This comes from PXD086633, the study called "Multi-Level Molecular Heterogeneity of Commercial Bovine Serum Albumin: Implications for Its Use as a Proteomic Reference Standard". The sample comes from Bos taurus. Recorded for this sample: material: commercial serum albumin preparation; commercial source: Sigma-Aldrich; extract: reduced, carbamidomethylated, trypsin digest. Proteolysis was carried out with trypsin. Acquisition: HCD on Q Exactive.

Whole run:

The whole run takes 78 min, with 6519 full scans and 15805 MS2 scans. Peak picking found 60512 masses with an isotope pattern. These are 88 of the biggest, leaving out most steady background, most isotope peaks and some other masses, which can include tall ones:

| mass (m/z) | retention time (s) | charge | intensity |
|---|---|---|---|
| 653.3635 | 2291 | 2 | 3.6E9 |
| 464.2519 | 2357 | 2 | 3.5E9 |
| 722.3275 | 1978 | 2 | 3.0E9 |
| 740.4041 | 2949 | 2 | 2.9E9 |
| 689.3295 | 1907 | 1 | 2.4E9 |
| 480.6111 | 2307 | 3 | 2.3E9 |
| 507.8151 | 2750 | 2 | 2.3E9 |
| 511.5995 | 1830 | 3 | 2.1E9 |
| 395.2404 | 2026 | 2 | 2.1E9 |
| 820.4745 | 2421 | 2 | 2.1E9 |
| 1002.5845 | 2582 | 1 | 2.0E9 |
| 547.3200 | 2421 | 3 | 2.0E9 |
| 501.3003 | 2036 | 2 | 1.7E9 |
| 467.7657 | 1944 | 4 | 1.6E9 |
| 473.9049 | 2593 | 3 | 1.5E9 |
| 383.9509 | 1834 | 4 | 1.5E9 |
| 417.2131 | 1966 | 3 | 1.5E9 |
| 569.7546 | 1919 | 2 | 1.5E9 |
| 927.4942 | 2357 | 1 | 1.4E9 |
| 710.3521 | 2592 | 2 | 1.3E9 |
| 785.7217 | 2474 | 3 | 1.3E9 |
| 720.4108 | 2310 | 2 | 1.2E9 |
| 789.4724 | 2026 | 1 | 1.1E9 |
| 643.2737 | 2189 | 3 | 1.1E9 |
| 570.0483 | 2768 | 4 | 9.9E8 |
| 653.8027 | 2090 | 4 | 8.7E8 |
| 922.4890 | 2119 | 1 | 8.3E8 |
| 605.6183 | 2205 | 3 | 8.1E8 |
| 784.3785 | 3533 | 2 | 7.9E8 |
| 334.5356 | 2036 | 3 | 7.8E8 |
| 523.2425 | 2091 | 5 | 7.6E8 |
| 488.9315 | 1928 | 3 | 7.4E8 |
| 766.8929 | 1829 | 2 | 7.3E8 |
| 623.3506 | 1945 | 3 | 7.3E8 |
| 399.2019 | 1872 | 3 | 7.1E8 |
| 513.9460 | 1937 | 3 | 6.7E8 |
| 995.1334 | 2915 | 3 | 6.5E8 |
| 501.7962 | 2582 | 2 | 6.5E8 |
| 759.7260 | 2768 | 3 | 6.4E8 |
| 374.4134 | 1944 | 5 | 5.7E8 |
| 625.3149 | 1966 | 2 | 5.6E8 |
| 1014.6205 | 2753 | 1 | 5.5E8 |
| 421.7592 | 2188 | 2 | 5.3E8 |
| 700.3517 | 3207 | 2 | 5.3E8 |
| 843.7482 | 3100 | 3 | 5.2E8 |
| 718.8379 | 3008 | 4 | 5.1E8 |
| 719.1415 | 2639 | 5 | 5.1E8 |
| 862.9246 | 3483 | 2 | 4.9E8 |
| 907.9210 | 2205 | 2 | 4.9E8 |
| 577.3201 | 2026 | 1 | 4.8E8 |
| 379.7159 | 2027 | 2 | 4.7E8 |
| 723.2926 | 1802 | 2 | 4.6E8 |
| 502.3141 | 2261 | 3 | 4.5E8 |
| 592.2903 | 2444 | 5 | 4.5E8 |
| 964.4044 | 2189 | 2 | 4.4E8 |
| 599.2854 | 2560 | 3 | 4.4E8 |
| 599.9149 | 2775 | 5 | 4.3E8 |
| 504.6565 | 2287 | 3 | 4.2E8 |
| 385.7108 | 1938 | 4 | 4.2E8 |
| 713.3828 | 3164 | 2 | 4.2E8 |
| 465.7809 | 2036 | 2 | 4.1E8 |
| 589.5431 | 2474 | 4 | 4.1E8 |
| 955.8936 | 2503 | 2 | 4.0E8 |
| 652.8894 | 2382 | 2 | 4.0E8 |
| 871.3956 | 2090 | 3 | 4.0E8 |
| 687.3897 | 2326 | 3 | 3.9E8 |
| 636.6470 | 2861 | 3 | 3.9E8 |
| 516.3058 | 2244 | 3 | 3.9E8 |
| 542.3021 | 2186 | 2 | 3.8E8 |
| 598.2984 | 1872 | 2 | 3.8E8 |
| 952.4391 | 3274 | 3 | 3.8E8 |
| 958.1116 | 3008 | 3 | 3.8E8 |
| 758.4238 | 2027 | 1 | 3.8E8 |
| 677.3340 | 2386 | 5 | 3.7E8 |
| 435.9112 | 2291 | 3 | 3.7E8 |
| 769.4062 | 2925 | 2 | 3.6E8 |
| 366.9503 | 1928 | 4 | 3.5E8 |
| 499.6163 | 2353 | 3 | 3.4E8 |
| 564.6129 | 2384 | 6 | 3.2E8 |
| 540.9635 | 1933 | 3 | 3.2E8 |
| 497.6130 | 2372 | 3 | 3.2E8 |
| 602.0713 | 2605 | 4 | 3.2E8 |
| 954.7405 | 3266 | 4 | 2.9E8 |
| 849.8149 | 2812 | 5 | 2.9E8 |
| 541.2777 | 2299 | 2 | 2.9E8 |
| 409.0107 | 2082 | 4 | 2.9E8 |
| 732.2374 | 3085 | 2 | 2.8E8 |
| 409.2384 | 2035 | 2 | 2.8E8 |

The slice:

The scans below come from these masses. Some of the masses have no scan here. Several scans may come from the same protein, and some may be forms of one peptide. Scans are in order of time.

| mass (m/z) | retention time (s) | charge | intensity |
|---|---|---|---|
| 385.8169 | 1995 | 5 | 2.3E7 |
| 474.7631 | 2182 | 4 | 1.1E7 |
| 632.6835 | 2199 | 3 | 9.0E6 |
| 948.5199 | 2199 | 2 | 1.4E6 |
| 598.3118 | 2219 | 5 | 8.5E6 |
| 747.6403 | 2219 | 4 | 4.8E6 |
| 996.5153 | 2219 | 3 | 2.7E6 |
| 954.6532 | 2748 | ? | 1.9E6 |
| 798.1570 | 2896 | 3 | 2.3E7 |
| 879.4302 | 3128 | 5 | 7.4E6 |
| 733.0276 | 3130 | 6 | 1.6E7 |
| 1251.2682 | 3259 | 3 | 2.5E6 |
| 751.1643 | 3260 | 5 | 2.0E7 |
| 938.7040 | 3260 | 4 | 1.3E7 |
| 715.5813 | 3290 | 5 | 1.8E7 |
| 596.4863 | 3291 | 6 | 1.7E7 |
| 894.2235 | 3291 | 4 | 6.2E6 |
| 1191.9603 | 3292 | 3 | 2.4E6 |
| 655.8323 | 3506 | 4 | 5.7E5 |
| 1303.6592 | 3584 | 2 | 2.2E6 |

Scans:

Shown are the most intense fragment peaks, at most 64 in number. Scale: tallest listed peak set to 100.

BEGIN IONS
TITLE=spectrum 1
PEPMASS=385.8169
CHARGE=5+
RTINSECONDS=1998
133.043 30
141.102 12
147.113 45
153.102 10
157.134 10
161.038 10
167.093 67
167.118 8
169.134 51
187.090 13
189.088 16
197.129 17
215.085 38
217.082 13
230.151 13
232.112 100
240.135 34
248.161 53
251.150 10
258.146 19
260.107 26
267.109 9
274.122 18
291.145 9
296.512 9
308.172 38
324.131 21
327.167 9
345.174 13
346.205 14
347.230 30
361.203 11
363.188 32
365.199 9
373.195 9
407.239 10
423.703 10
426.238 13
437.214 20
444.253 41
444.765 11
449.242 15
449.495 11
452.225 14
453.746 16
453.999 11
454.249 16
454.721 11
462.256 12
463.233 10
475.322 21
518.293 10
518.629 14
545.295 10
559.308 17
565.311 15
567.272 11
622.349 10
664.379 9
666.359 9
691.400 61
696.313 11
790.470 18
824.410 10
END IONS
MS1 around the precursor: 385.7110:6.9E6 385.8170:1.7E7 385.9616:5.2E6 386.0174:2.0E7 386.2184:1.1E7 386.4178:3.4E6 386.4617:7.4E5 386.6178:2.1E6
Likeliest peptide: LC[+57.0215]VLH[+57.0215]EKTPVSEKVTK, probability 0.45 or LC[+57.0215]VLHEK[+57.0215]TPVSEKVTK, probability 0.15 or LC[+57.0215]VLHE[+57.0215]KTPVSEKVTK, probability 0.10
Localization is not certain.
Peak identities (best match): 133.043 = Imm-C(cam), 147.113 = y1, 230.151 = y2-H2O, 248.161 = y2, 274.122 = b2, 296.512 = y8^3, 327.167 = internal SEK-H2O, 345.174 = internal SEK, 346.205 = y6^2, 347.230 = y3, 373.195 = b3, 407.239 = internal VLH[+57.0215], 437.214 = internal LH[+57.0215]E, 452.225 = internal H[+57.0215]EK, 475.322 = y4, 518.293 = y13^3, 518.629 = y13^3 iso1, 565.311 = internal LH[+57.0215]EK, 567.272 = internal C[+57.0215]VLH[+57.0215], 691.400 = y6, 790.470 = y7

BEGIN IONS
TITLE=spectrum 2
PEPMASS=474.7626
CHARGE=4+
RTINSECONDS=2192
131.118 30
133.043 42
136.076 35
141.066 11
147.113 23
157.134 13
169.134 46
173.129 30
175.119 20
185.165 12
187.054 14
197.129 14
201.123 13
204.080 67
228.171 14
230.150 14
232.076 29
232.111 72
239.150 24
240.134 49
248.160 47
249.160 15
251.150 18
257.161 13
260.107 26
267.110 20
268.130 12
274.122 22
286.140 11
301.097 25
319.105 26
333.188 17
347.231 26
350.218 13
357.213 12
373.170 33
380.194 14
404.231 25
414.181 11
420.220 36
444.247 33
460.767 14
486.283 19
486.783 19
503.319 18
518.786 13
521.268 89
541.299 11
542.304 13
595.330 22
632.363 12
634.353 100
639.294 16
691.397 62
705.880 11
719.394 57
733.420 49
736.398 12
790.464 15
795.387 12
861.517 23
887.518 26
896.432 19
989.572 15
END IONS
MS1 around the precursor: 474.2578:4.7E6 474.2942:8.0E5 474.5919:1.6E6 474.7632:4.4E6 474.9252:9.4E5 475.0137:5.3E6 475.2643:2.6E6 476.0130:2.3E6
Likeliest peptide: LC[+57.0215]VLHEKTPVSEK[+27.9949]VTK, probability 0.35
Peak identities: 133.043 = Imm-C(cam), 147.113 = y1, 230.150 = y2-H2O, 248.160 = y2, 274.122 = b2, 347.231 = y3, 503.319 = y4, 632.363 = y5, 705.880 = y12^2, 719.394 = y6

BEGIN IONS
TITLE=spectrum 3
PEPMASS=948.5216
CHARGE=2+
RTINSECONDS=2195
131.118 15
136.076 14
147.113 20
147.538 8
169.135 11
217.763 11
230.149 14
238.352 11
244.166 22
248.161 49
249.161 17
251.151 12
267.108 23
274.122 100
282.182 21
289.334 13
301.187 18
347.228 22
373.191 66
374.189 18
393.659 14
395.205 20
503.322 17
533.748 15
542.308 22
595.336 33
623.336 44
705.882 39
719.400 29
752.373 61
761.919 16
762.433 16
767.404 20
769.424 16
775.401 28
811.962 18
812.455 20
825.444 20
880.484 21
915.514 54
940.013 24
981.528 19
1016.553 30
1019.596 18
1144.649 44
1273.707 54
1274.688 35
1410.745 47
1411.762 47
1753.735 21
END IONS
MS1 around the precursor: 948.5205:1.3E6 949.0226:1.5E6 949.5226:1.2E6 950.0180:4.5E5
Likeliest peptide: LC[+57.0215]VLHEKTPVSEK[+27.9949]VTK, probability 0.85
Peak identities: 147.113 = y1, 230.149 = y2-H2O, 248.161 = y2, 251.151 = internal LH, 267.108 = internal HE, 274.122 = b2, 347.228 = y3, 373.191 = b3, 395.205 = internal HEK, 503.322 = y4, 595.336 = a5, 623.336 = b5, 705.882 = y12^2, 719.400 = y6, 752.373 = b6, 762.433 = y13^2, 775.401 = b13^2, 811.962 = y14^2, 880.484 = b7, 915.514 = y8, 940.013 = p-NH3^2, 981.528 = b8, 1016.553 = y9, 1144.649 = y10, 1273.707 = y11, 1410.745 = y12

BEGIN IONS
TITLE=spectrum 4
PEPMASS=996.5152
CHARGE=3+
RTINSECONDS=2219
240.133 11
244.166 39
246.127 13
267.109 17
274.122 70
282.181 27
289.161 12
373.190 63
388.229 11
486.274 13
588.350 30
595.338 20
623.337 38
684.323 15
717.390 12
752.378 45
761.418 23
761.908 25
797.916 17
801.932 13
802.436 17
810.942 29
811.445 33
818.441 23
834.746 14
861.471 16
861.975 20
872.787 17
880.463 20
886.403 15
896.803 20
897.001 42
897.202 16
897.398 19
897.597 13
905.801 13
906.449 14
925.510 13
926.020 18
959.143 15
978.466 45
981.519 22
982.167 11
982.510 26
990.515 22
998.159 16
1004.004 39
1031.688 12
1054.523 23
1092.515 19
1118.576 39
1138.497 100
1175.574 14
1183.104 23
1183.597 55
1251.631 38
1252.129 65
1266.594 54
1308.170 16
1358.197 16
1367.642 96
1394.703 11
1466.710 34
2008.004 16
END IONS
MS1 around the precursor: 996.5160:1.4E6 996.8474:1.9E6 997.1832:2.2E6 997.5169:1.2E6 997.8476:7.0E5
Compared with scan 3, this peptide measures about 1091.50 Da heavier. Recurring here: scan 3's b2, b3, b5, b6, b7 and b8. Shifted by that mass, divided by the ion's charge: that scan's y12^2 to 1251.631 (y21^2 here), y13^2 to 1308.170 (y22^2 here).
Likeliest peptide: LC[+57.0215]VLHEKTPVSEKVTKC[+57.0215]C[+57.0215]TESLVNR, probability 0.99
Peak identities: 246.127 = a2, 267.109 = internal HE, 274.122 = b2, 289.161 = y2, 373.190 = b3, 388.229 = y3, 486.274 = b4, 588.350 = y5, 595.338 = a5, 623.337 = b5, 684.323 = y11^2, 717.390 = y6, 752.378 = b6, 761.418 = b13^2, 797.916 = y13^2, 801.932 = b14-H2O^2, 802.436 = b14-NH3^2, 810.942 = b14^2, 811.445 = b14^2 iso1, 818.441 = y7, 861.471 = b15^2, 861.975 = b15^2 iso1, 880.463 = b7, 925.510 = b16^2, 978.466 = y8, 981.519 = b8, 990.515 = p-H2O^3, 1004.004 = y17^2, 1054.523 = y18^2, 1118.576 = y19^2, 1138.497 = y9, 1183.104 = y20^2, 1183.597 = y20^2 iso1, 1251.631 = y21^2, 1252.129 = y21^2 iso1, 1266.594 = y10, 1308.170 = y22^2, 1367.642 = y11, 1466.710 = y12

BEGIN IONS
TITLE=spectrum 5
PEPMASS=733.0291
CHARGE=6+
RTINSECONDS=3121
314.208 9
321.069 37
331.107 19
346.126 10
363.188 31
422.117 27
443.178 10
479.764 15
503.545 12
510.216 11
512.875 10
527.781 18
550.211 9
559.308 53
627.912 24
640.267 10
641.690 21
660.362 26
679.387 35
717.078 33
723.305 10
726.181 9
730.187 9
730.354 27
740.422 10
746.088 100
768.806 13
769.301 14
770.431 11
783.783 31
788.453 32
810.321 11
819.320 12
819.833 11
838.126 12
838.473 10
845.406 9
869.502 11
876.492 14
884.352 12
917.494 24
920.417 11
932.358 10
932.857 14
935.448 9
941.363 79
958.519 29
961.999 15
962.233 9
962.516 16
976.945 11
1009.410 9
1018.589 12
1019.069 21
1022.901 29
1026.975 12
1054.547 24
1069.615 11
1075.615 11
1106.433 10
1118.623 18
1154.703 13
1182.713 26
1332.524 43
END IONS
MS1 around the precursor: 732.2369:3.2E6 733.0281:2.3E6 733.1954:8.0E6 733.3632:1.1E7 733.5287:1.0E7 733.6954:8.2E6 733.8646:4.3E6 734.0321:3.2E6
Likeliest peptide: C[+57.0215]C[+57.0215]TKPESERMPC[+57.0215]TEDYLSLILNRLC[+57.0215]VLHEKTPVSEK, probability 0.99
Peak identities: 314.208 = internal LSL, 321.069 = b2, 346.126 = internal ESE, 363.188 = y3, 422.117 = b3, 443.178 = internal PESE, 512.875 = b12^3, 527.781 = y9^2, 550.211 = b4, 559.308 = y5, 627.912 = b15^3, 640.267 = b10^2, 641.690 = y16^3, 660.362 = y6, 679.387 = y17^3, 717.078 = y18^3, 730.187 = p-NH3^6, 730.354 = p-NH3^6 iso1, 746.088 = y19^3, 768.806 = b12^2, 769.301 = b12^2 iso1, 770.431 = y7-H2O, 783.783 = y20^3, 788.453 = y7, 810.321 = b13-H2O^2, 819.320 = b13^2, 838.126 = y21^3, 876.492 = y22^3, 917.494 = y8, 932.358 = b15-H2O^2, 932.857 = b15-NH3^2, 941.363 = b15^2, 1022.901 = b16^2, 1054.547 = y9, 1118.623 = y19^2

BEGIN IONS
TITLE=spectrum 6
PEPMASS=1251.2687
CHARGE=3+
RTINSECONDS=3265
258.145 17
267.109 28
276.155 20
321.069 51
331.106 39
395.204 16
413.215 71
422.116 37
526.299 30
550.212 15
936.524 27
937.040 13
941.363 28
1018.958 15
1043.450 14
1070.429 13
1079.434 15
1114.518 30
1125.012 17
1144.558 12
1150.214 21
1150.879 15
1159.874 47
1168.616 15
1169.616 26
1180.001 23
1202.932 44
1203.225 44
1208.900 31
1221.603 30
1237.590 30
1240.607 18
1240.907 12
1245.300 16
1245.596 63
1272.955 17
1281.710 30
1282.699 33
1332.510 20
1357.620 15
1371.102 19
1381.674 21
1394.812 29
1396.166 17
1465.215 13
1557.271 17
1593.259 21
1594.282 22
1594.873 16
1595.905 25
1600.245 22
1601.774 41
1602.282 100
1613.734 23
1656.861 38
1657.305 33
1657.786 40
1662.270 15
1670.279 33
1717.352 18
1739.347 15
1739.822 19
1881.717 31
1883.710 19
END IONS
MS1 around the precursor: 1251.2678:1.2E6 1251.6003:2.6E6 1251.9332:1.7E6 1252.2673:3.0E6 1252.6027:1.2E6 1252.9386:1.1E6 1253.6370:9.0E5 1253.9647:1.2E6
Against scan 5, this peptide measures about 641.35 Da lighter. The peaks in common include that scan's b2, b3, b4 and b15^2. Moved by the same mass: scan 5's y8 to 276.155 (y2 here).
Likeliest peptide: C[+57.0215]C[+57.0215]TKPESERMPC[+57.0215]TEDYLSLILNRLC[+57.0215]VLHEK, probability 0.90
Peak identities: 258.145 = y2-H2O, 276.155 = y2, 321.069 = b2, 395.204 = y3-H2O, 413.215 = y3, 422.116 = b3, 526.299 = y4, 550.212 = b4, 941.363 = b15^2, 1070.429 = b17-H2O^2, 1079.434 = b17^2, 1168.616 = y9, 1245.596 = p-NH3^3, 1281.710 = y10, 1394.812 = y11, 1593.259 = y26-NH3^2, 1601.774 = y26^2, 1602.282 = y26^2 iso1, 1613.734 = b26^2, 1657.305 = y27-NH3^2, 1670.279 = b27^2, 1881.717 = b15

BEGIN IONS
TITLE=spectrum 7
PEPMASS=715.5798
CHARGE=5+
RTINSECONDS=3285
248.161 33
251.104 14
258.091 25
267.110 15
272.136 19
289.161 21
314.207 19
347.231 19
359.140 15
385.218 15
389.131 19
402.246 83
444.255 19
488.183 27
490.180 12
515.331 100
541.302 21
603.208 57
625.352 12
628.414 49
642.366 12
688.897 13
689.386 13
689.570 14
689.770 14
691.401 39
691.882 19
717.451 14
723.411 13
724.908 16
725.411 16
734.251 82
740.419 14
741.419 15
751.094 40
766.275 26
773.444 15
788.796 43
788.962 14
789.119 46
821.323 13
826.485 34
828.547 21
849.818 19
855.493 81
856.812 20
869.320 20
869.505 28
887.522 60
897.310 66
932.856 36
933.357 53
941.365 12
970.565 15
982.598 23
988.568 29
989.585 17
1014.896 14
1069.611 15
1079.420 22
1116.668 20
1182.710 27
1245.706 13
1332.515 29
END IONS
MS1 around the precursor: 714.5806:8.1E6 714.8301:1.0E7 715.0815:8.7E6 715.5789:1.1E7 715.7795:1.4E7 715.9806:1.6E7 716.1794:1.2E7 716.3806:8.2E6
Likeliest peptide: MPC[+57.0215]TEDYLSLILNRLC[+57.0215]VLHEKTPVSEKVTK, probability 0.99
Peak identities: 248.161 = y2, 258.091 = internal PC[+57.0215], 267.110 = internal HE, 314.207 = internal LSL, 347.231 = y3, 359.140 = internal PC[+57.0215]T, 389.131 = b3, 488.183 = internal PC[+57.0215]TE, 490.180 = b4, 541.302 = internal PVSEK, 603.208 = internal PC[+57.0215]TED, 691.401 = y6, 691.882 = y12^2, 734.251 = b6, 751.094 = y19^3, 766.275 = internal PC[+57.0215]TEDY, 773.444 = y7-NH3, 788.796 = y20^3, 788.962 = y14-H2O^2, 826.485 = y21^3, 855.493 = y22^3, 869.320 = a7, 869.505 = y8-H2O, 887.522 = y8, 897.310 = b7, 970.565 = y9-H2O, 988.568 = y9, 1079.420 = b9-H2O, 1116.668 = y10, 1245.706 = y11

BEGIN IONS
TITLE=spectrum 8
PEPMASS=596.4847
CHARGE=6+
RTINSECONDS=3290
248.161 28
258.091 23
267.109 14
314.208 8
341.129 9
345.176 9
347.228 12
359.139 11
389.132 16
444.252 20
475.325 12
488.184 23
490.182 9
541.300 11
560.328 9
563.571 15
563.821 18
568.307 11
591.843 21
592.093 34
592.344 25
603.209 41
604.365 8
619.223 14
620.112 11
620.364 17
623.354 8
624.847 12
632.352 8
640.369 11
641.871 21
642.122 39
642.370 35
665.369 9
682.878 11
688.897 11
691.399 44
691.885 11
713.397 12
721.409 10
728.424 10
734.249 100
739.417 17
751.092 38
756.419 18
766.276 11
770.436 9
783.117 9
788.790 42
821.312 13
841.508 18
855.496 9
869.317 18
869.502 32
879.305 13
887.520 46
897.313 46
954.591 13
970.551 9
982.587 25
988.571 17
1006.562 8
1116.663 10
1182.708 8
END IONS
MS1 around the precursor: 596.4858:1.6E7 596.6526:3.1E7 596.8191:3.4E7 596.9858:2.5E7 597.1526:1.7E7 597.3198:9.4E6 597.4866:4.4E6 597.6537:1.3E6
Same neutral mass as scan 7, in a different charge state and at about the same time. Shared peaks include scan 7's y6, y8, y9, y10, y12^2, y19^3, y20^3 and y22^3.
Likeliest peptide: MPC[+57.0215]TEDYLSLILNRLC[+57.0215]VLHEKTPVSEKVTK, probability 0.99
Peak identities: 248.161 = y2, 258.091 = internal PC[+57.0215], 267.109 = internal HE, 314.208 = internal LSL, 341.129 = internal PC[+57.0215]T-H2O, 345.176 = internal SEK, 347.228 = y3, 359.139 = internal PC[+57.0215]T, 389.132 = b3, 475.325 = y4, 488.184 = internal PC[+57.0215]TE, 490.182 = b4, 541.300 = internal PVSEK, 603.209 = internal PC[+57.0215]TED, 604.365 = y5, 619.223 = b5, 623.354 = y11^2, 640.369 = internal PVSEKV, 682.878 = y12-H2O^2, 691.399 = y6, 691.885 = y12^2, 713.397 = y18^3, 734.249 = b6, 739.417 = y13-H2O^2, 751.092 = y19^3, 766.276 = internal PC[+57.0215]TEDY, 788.790 = y20^3, 855.496 = y22^3, 869.317 = a7, 869.502 = y8-H2O, 879.305 = b7-H2O, 887.520 = y8, 897.313 = b7, 970.551 = y9-H2O, 988.571 = y9, 1116.663 = y10

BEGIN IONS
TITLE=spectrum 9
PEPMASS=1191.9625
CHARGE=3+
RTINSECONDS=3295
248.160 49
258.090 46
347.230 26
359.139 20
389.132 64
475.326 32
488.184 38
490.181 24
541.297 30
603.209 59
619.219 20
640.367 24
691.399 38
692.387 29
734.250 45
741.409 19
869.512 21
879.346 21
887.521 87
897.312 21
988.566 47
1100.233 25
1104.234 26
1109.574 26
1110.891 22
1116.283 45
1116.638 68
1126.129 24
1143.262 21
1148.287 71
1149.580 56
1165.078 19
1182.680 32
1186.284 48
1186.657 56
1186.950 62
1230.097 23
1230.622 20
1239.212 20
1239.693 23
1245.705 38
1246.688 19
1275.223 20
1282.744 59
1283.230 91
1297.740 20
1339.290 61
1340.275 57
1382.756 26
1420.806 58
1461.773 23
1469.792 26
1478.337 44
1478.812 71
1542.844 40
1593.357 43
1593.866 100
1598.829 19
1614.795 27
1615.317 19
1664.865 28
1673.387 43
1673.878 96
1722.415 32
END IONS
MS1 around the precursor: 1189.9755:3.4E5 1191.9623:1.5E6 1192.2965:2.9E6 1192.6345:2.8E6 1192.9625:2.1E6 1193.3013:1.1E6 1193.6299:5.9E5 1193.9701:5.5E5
The same neutral mass as scan 8, at another charge and at about the same time. Recurring here: scan 8's b6, b7, y2, y3, y4, y6, y8 and y9.
Likeliest peptide: MPC[+57.0215]TEDYLSLILNRLC[+57.0215]VLHEKTPVSEKVTK, probability 0.99
Peak identities: 248.160 = y2, 258.090 = internal PC[+57.0215], 347.230 = y3, 359.139 = internal PC[+57.0215]T, 389.132 = b3, 475.326 = y4, 488.184 = internal PC[+57.0215]TE, 490.181 = b4, 541.297 = internal PVSEK, 603.209 = internal PC[+57.0215]TED, 619.219 = b5, 640.367 = internal PVSEKV, 691.399 = y6, 734.250 = b6, 869.512 = y8-H2O, 887.521 = y8, 897.312 = b7, 988.566 = y9, 1126.129 = y19^2, 1165.078 = b19^2, 1182.680 = y20^2, 1186.284 = p-NH3^3, 1239.212 = y21^2, 1245.705 = y11, 1282.744 = y22^2, 1339.290 = y23^2, 1382.756 = y12, 1420.806 = y24^2, 1469.792 = y25-NH3^2, 1478.337 = y25^2, 1478.812 = y13-NH3, 1542.844 = y26^2, 1593.357 = y27^2, 1593.866 = y27^2 iso1, 1664.865 = y28-NH3^2, 1673.387 = y28^2, 1673.878 = y28^2 iso1

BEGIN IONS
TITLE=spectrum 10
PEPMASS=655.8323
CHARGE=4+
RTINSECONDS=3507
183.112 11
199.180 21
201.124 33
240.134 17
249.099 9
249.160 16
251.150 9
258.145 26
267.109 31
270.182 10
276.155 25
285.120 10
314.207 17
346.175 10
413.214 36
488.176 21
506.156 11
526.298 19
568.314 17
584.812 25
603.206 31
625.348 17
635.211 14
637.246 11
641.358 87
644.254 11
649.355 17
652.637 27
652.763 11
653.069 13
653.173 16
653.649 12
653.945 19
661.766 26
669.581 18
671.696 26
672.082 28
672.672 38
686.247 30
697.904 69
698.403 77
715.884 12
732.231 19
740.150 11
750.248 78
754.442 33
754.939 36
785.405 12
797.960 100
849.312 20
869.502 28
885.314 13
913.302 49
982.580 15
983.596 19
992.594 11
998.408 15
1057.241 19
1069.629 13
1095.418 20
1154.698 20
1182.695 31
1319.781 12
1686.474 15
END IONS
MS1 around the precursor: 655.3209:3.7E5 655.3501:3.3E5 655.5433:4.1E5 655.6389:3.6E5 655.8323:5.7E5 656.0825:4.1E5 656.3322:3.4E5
Relative to scan 6, this peptide measures about 1131.48 Da lighter. Recurring here: that scan's y2, y3 and y4. Shifted by that mass: that scan's b15 to 750.248 (b6 here).
Likeliest peptide: M[+15.9949]PC[+57.0215]TEDYLSLILNRLC[+57.0215]VLHEK, probability 0.99
Peak identities: 258.145 = y2-H2O, 276.155 = y2, 314.207 = internal LSL, 413.214 = y3, 506.156 = internal C[+57.0215]TED, 526.298 = y4, 584.812 = y9^2, 603.206 = internal PC[+57.0215]TED, 635.211 = b5, 641.358 = y10^2, 686.247 = b6-CH4SO, 697.904 = y11^2, 698.403 = y11^2 iso1, 732.231 = b6-H2O, 750.248 = b6, 754.442 = y12^2, 754.939 = y12^2 iso1, 785.405 = y6, 797.960 = y13^2, 849.312 = b7-CH4SO, 885.314 = a7, 913.302 = b7, 1095.418 = b9-H2O

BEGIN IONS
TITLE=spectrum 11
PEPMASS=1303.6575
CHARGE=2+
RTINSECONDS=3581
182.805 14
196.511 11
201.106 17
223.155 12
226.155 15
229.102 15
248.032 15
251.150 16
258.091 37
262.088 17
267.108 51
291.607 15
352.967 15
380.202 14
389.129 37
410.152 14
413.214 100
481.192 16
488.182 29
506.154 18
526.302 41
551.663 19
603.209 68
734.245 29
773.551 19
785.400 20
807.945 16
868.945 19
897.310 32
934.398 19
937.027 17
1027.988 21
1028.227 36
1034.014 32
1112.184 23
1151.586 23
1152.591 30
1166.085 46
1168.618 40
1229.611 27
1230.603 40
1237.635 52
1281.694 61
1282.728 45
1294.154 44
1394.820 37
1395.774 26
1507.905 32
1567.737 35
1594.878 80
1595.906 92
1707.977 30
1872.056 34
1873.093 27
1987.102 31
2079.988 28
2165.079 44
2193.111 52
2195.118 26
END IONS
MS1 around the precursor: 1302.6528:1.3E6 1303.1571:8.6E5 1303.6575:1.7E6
Likeliest peptide: MPC[+57.0215]TEDYLSLILNRLC[+57.0215]VLHEK as its M+2 isotope, probability 0.80 or MPC[+57.0215]TEDYLSLILN[+0.9840]RLC[+57.0215]VLHEK as its M+1 isotope, probability 0.20
The 1 Da shift has two readings: isotope or deamidation.
Peak identities (best match): 201.106 = a2, 229.102 = b2, 389.129 = b3, 413.214 = y3, 488.182 = internal PC[+57.0215]TE, 506.154 = internal C[+57.0215]TED, 526.302 = y4, 603.209 = internal PC[+57.0215]TED, 734.245 = b6, 785.400 = y6, 897.310 = b7, 1151.586 = y9-NH3, 1152.591 = y9-NH3 iso1, 1168.618 = y9, 1229.611 = b20^2, 1281.694 = y10, 1294.154 = p-NH3^2, 1394.820 = y11, 1507.905 = y12, 1594.878 = y13, 1707.977 = y14

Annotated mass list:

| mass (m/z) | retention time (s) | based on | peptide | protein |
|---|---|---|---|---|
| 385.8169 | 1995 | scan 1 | LC[+57.0215]VLH[+57.0215]EKTPVSEKVTK (only a guess) | ALB, if the peptide is right |
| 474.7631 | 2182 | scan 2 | LC[+57.0215]VLHEKTPVSEK[+27.9949]VTK (only a guess) | ALB, if the peptide is right |
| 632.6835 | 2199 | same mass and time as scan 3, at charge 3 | LC[+57.0215]VLHEKTPVSEK[+27.9949]VTK | ALB |
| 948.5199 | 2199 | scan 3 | LC[+57.0215]VLHEKTPVSEK[+27.9949]VTK | ALB |
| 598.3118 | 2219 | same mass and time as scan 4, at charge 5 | LC[+57.0215]VLHEKTPVSEKVTKC[+57.0215]C[+57.0215]TESLVNR | ALB |
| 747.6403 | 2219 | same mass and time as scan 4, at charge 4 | LC[+57.0215]VLHEKTPVSEKVTKC[+57.0215]C[+57.0215]TESLVNR | ALB |
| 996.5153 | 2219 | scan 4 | LC[+57.0215]VLHEKTPVSEKVTKC[+57.0215]C[+57.0215]TESLVNR | ALB |
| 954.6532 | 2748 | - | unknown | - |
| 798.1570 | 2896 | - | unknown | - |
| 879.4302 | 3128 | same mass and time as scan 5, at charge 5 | C[+57.0215]C[+57.0215]TKPESERMPC[+57.0215]TEDYLSLILNRLC[+57.0215]VLHEKTPVSEK | ALB |
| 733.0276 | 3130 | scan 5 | C[+57.0215]C[+57.0215]TKPESERMPC[+57.0215]TEDYLSLILNRLC[+57.0215]VLHEKTPVSEK | ALB |
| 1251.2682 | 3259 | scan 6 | C[+57.0215]C[+57.0215]TKPESERMPC[+57.0215]TEDYLSLILNRLC[+57.0215]VLHEK | ALB |
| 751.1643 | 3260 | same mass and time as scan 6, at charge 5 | C[+57.0215]C[+57.0215]TKPESERMPC[+57.0215]TEDYLSLILNRLC[+57.0215]VLHEK | ALB |
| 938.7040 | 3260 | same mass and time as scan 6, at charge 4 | C[+57.0215]C[+57.0215]TKPESERMPC[+57.0215]TEDYLSLILNRLC[+57.0215]VLHEK | ALB |
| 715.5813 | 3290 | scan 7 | MPC[+57.0215]TEDYLSLILNRLC[+57.0215]VLHEKTPVSEKVTK | ALB |
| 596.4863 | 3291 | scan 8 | MPC[+57.0215]TEDYLSLILNRLC[+57.0215]VLHEKTPVSEKVTK | ALB |
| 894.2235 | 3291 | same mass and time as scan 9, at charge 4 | MPC[+57.0215]TEDYLSLILNRLC[+57.0215]VLHEKTPVSEKVTK | ALB |
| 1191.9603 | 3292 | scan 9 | MPC[+57.0215]TEDYLSLILNRLC[+57.0215]VLHEKTPVSEKVTK | ALB |
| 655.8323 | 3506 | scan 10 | M[+15.9949]PC[+57.0215]TEDYLSLILNRLC[+57.0215]VLHEK | ALB |
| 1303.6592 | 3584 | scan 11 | MPC[+57.0215]TEDYLSLILNRLC[+57.0215]VLHEK as its M+2 isotope (uncertain) | ALB |

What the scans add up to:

- Scans 3, 4, 5, 6, 7, 8, 9, 10 and 11: 6 peptides of Albumin (ALB, P02769). These scans cover residues 460-507 of its 607 residues. Scans 1 and 2 may belong here too.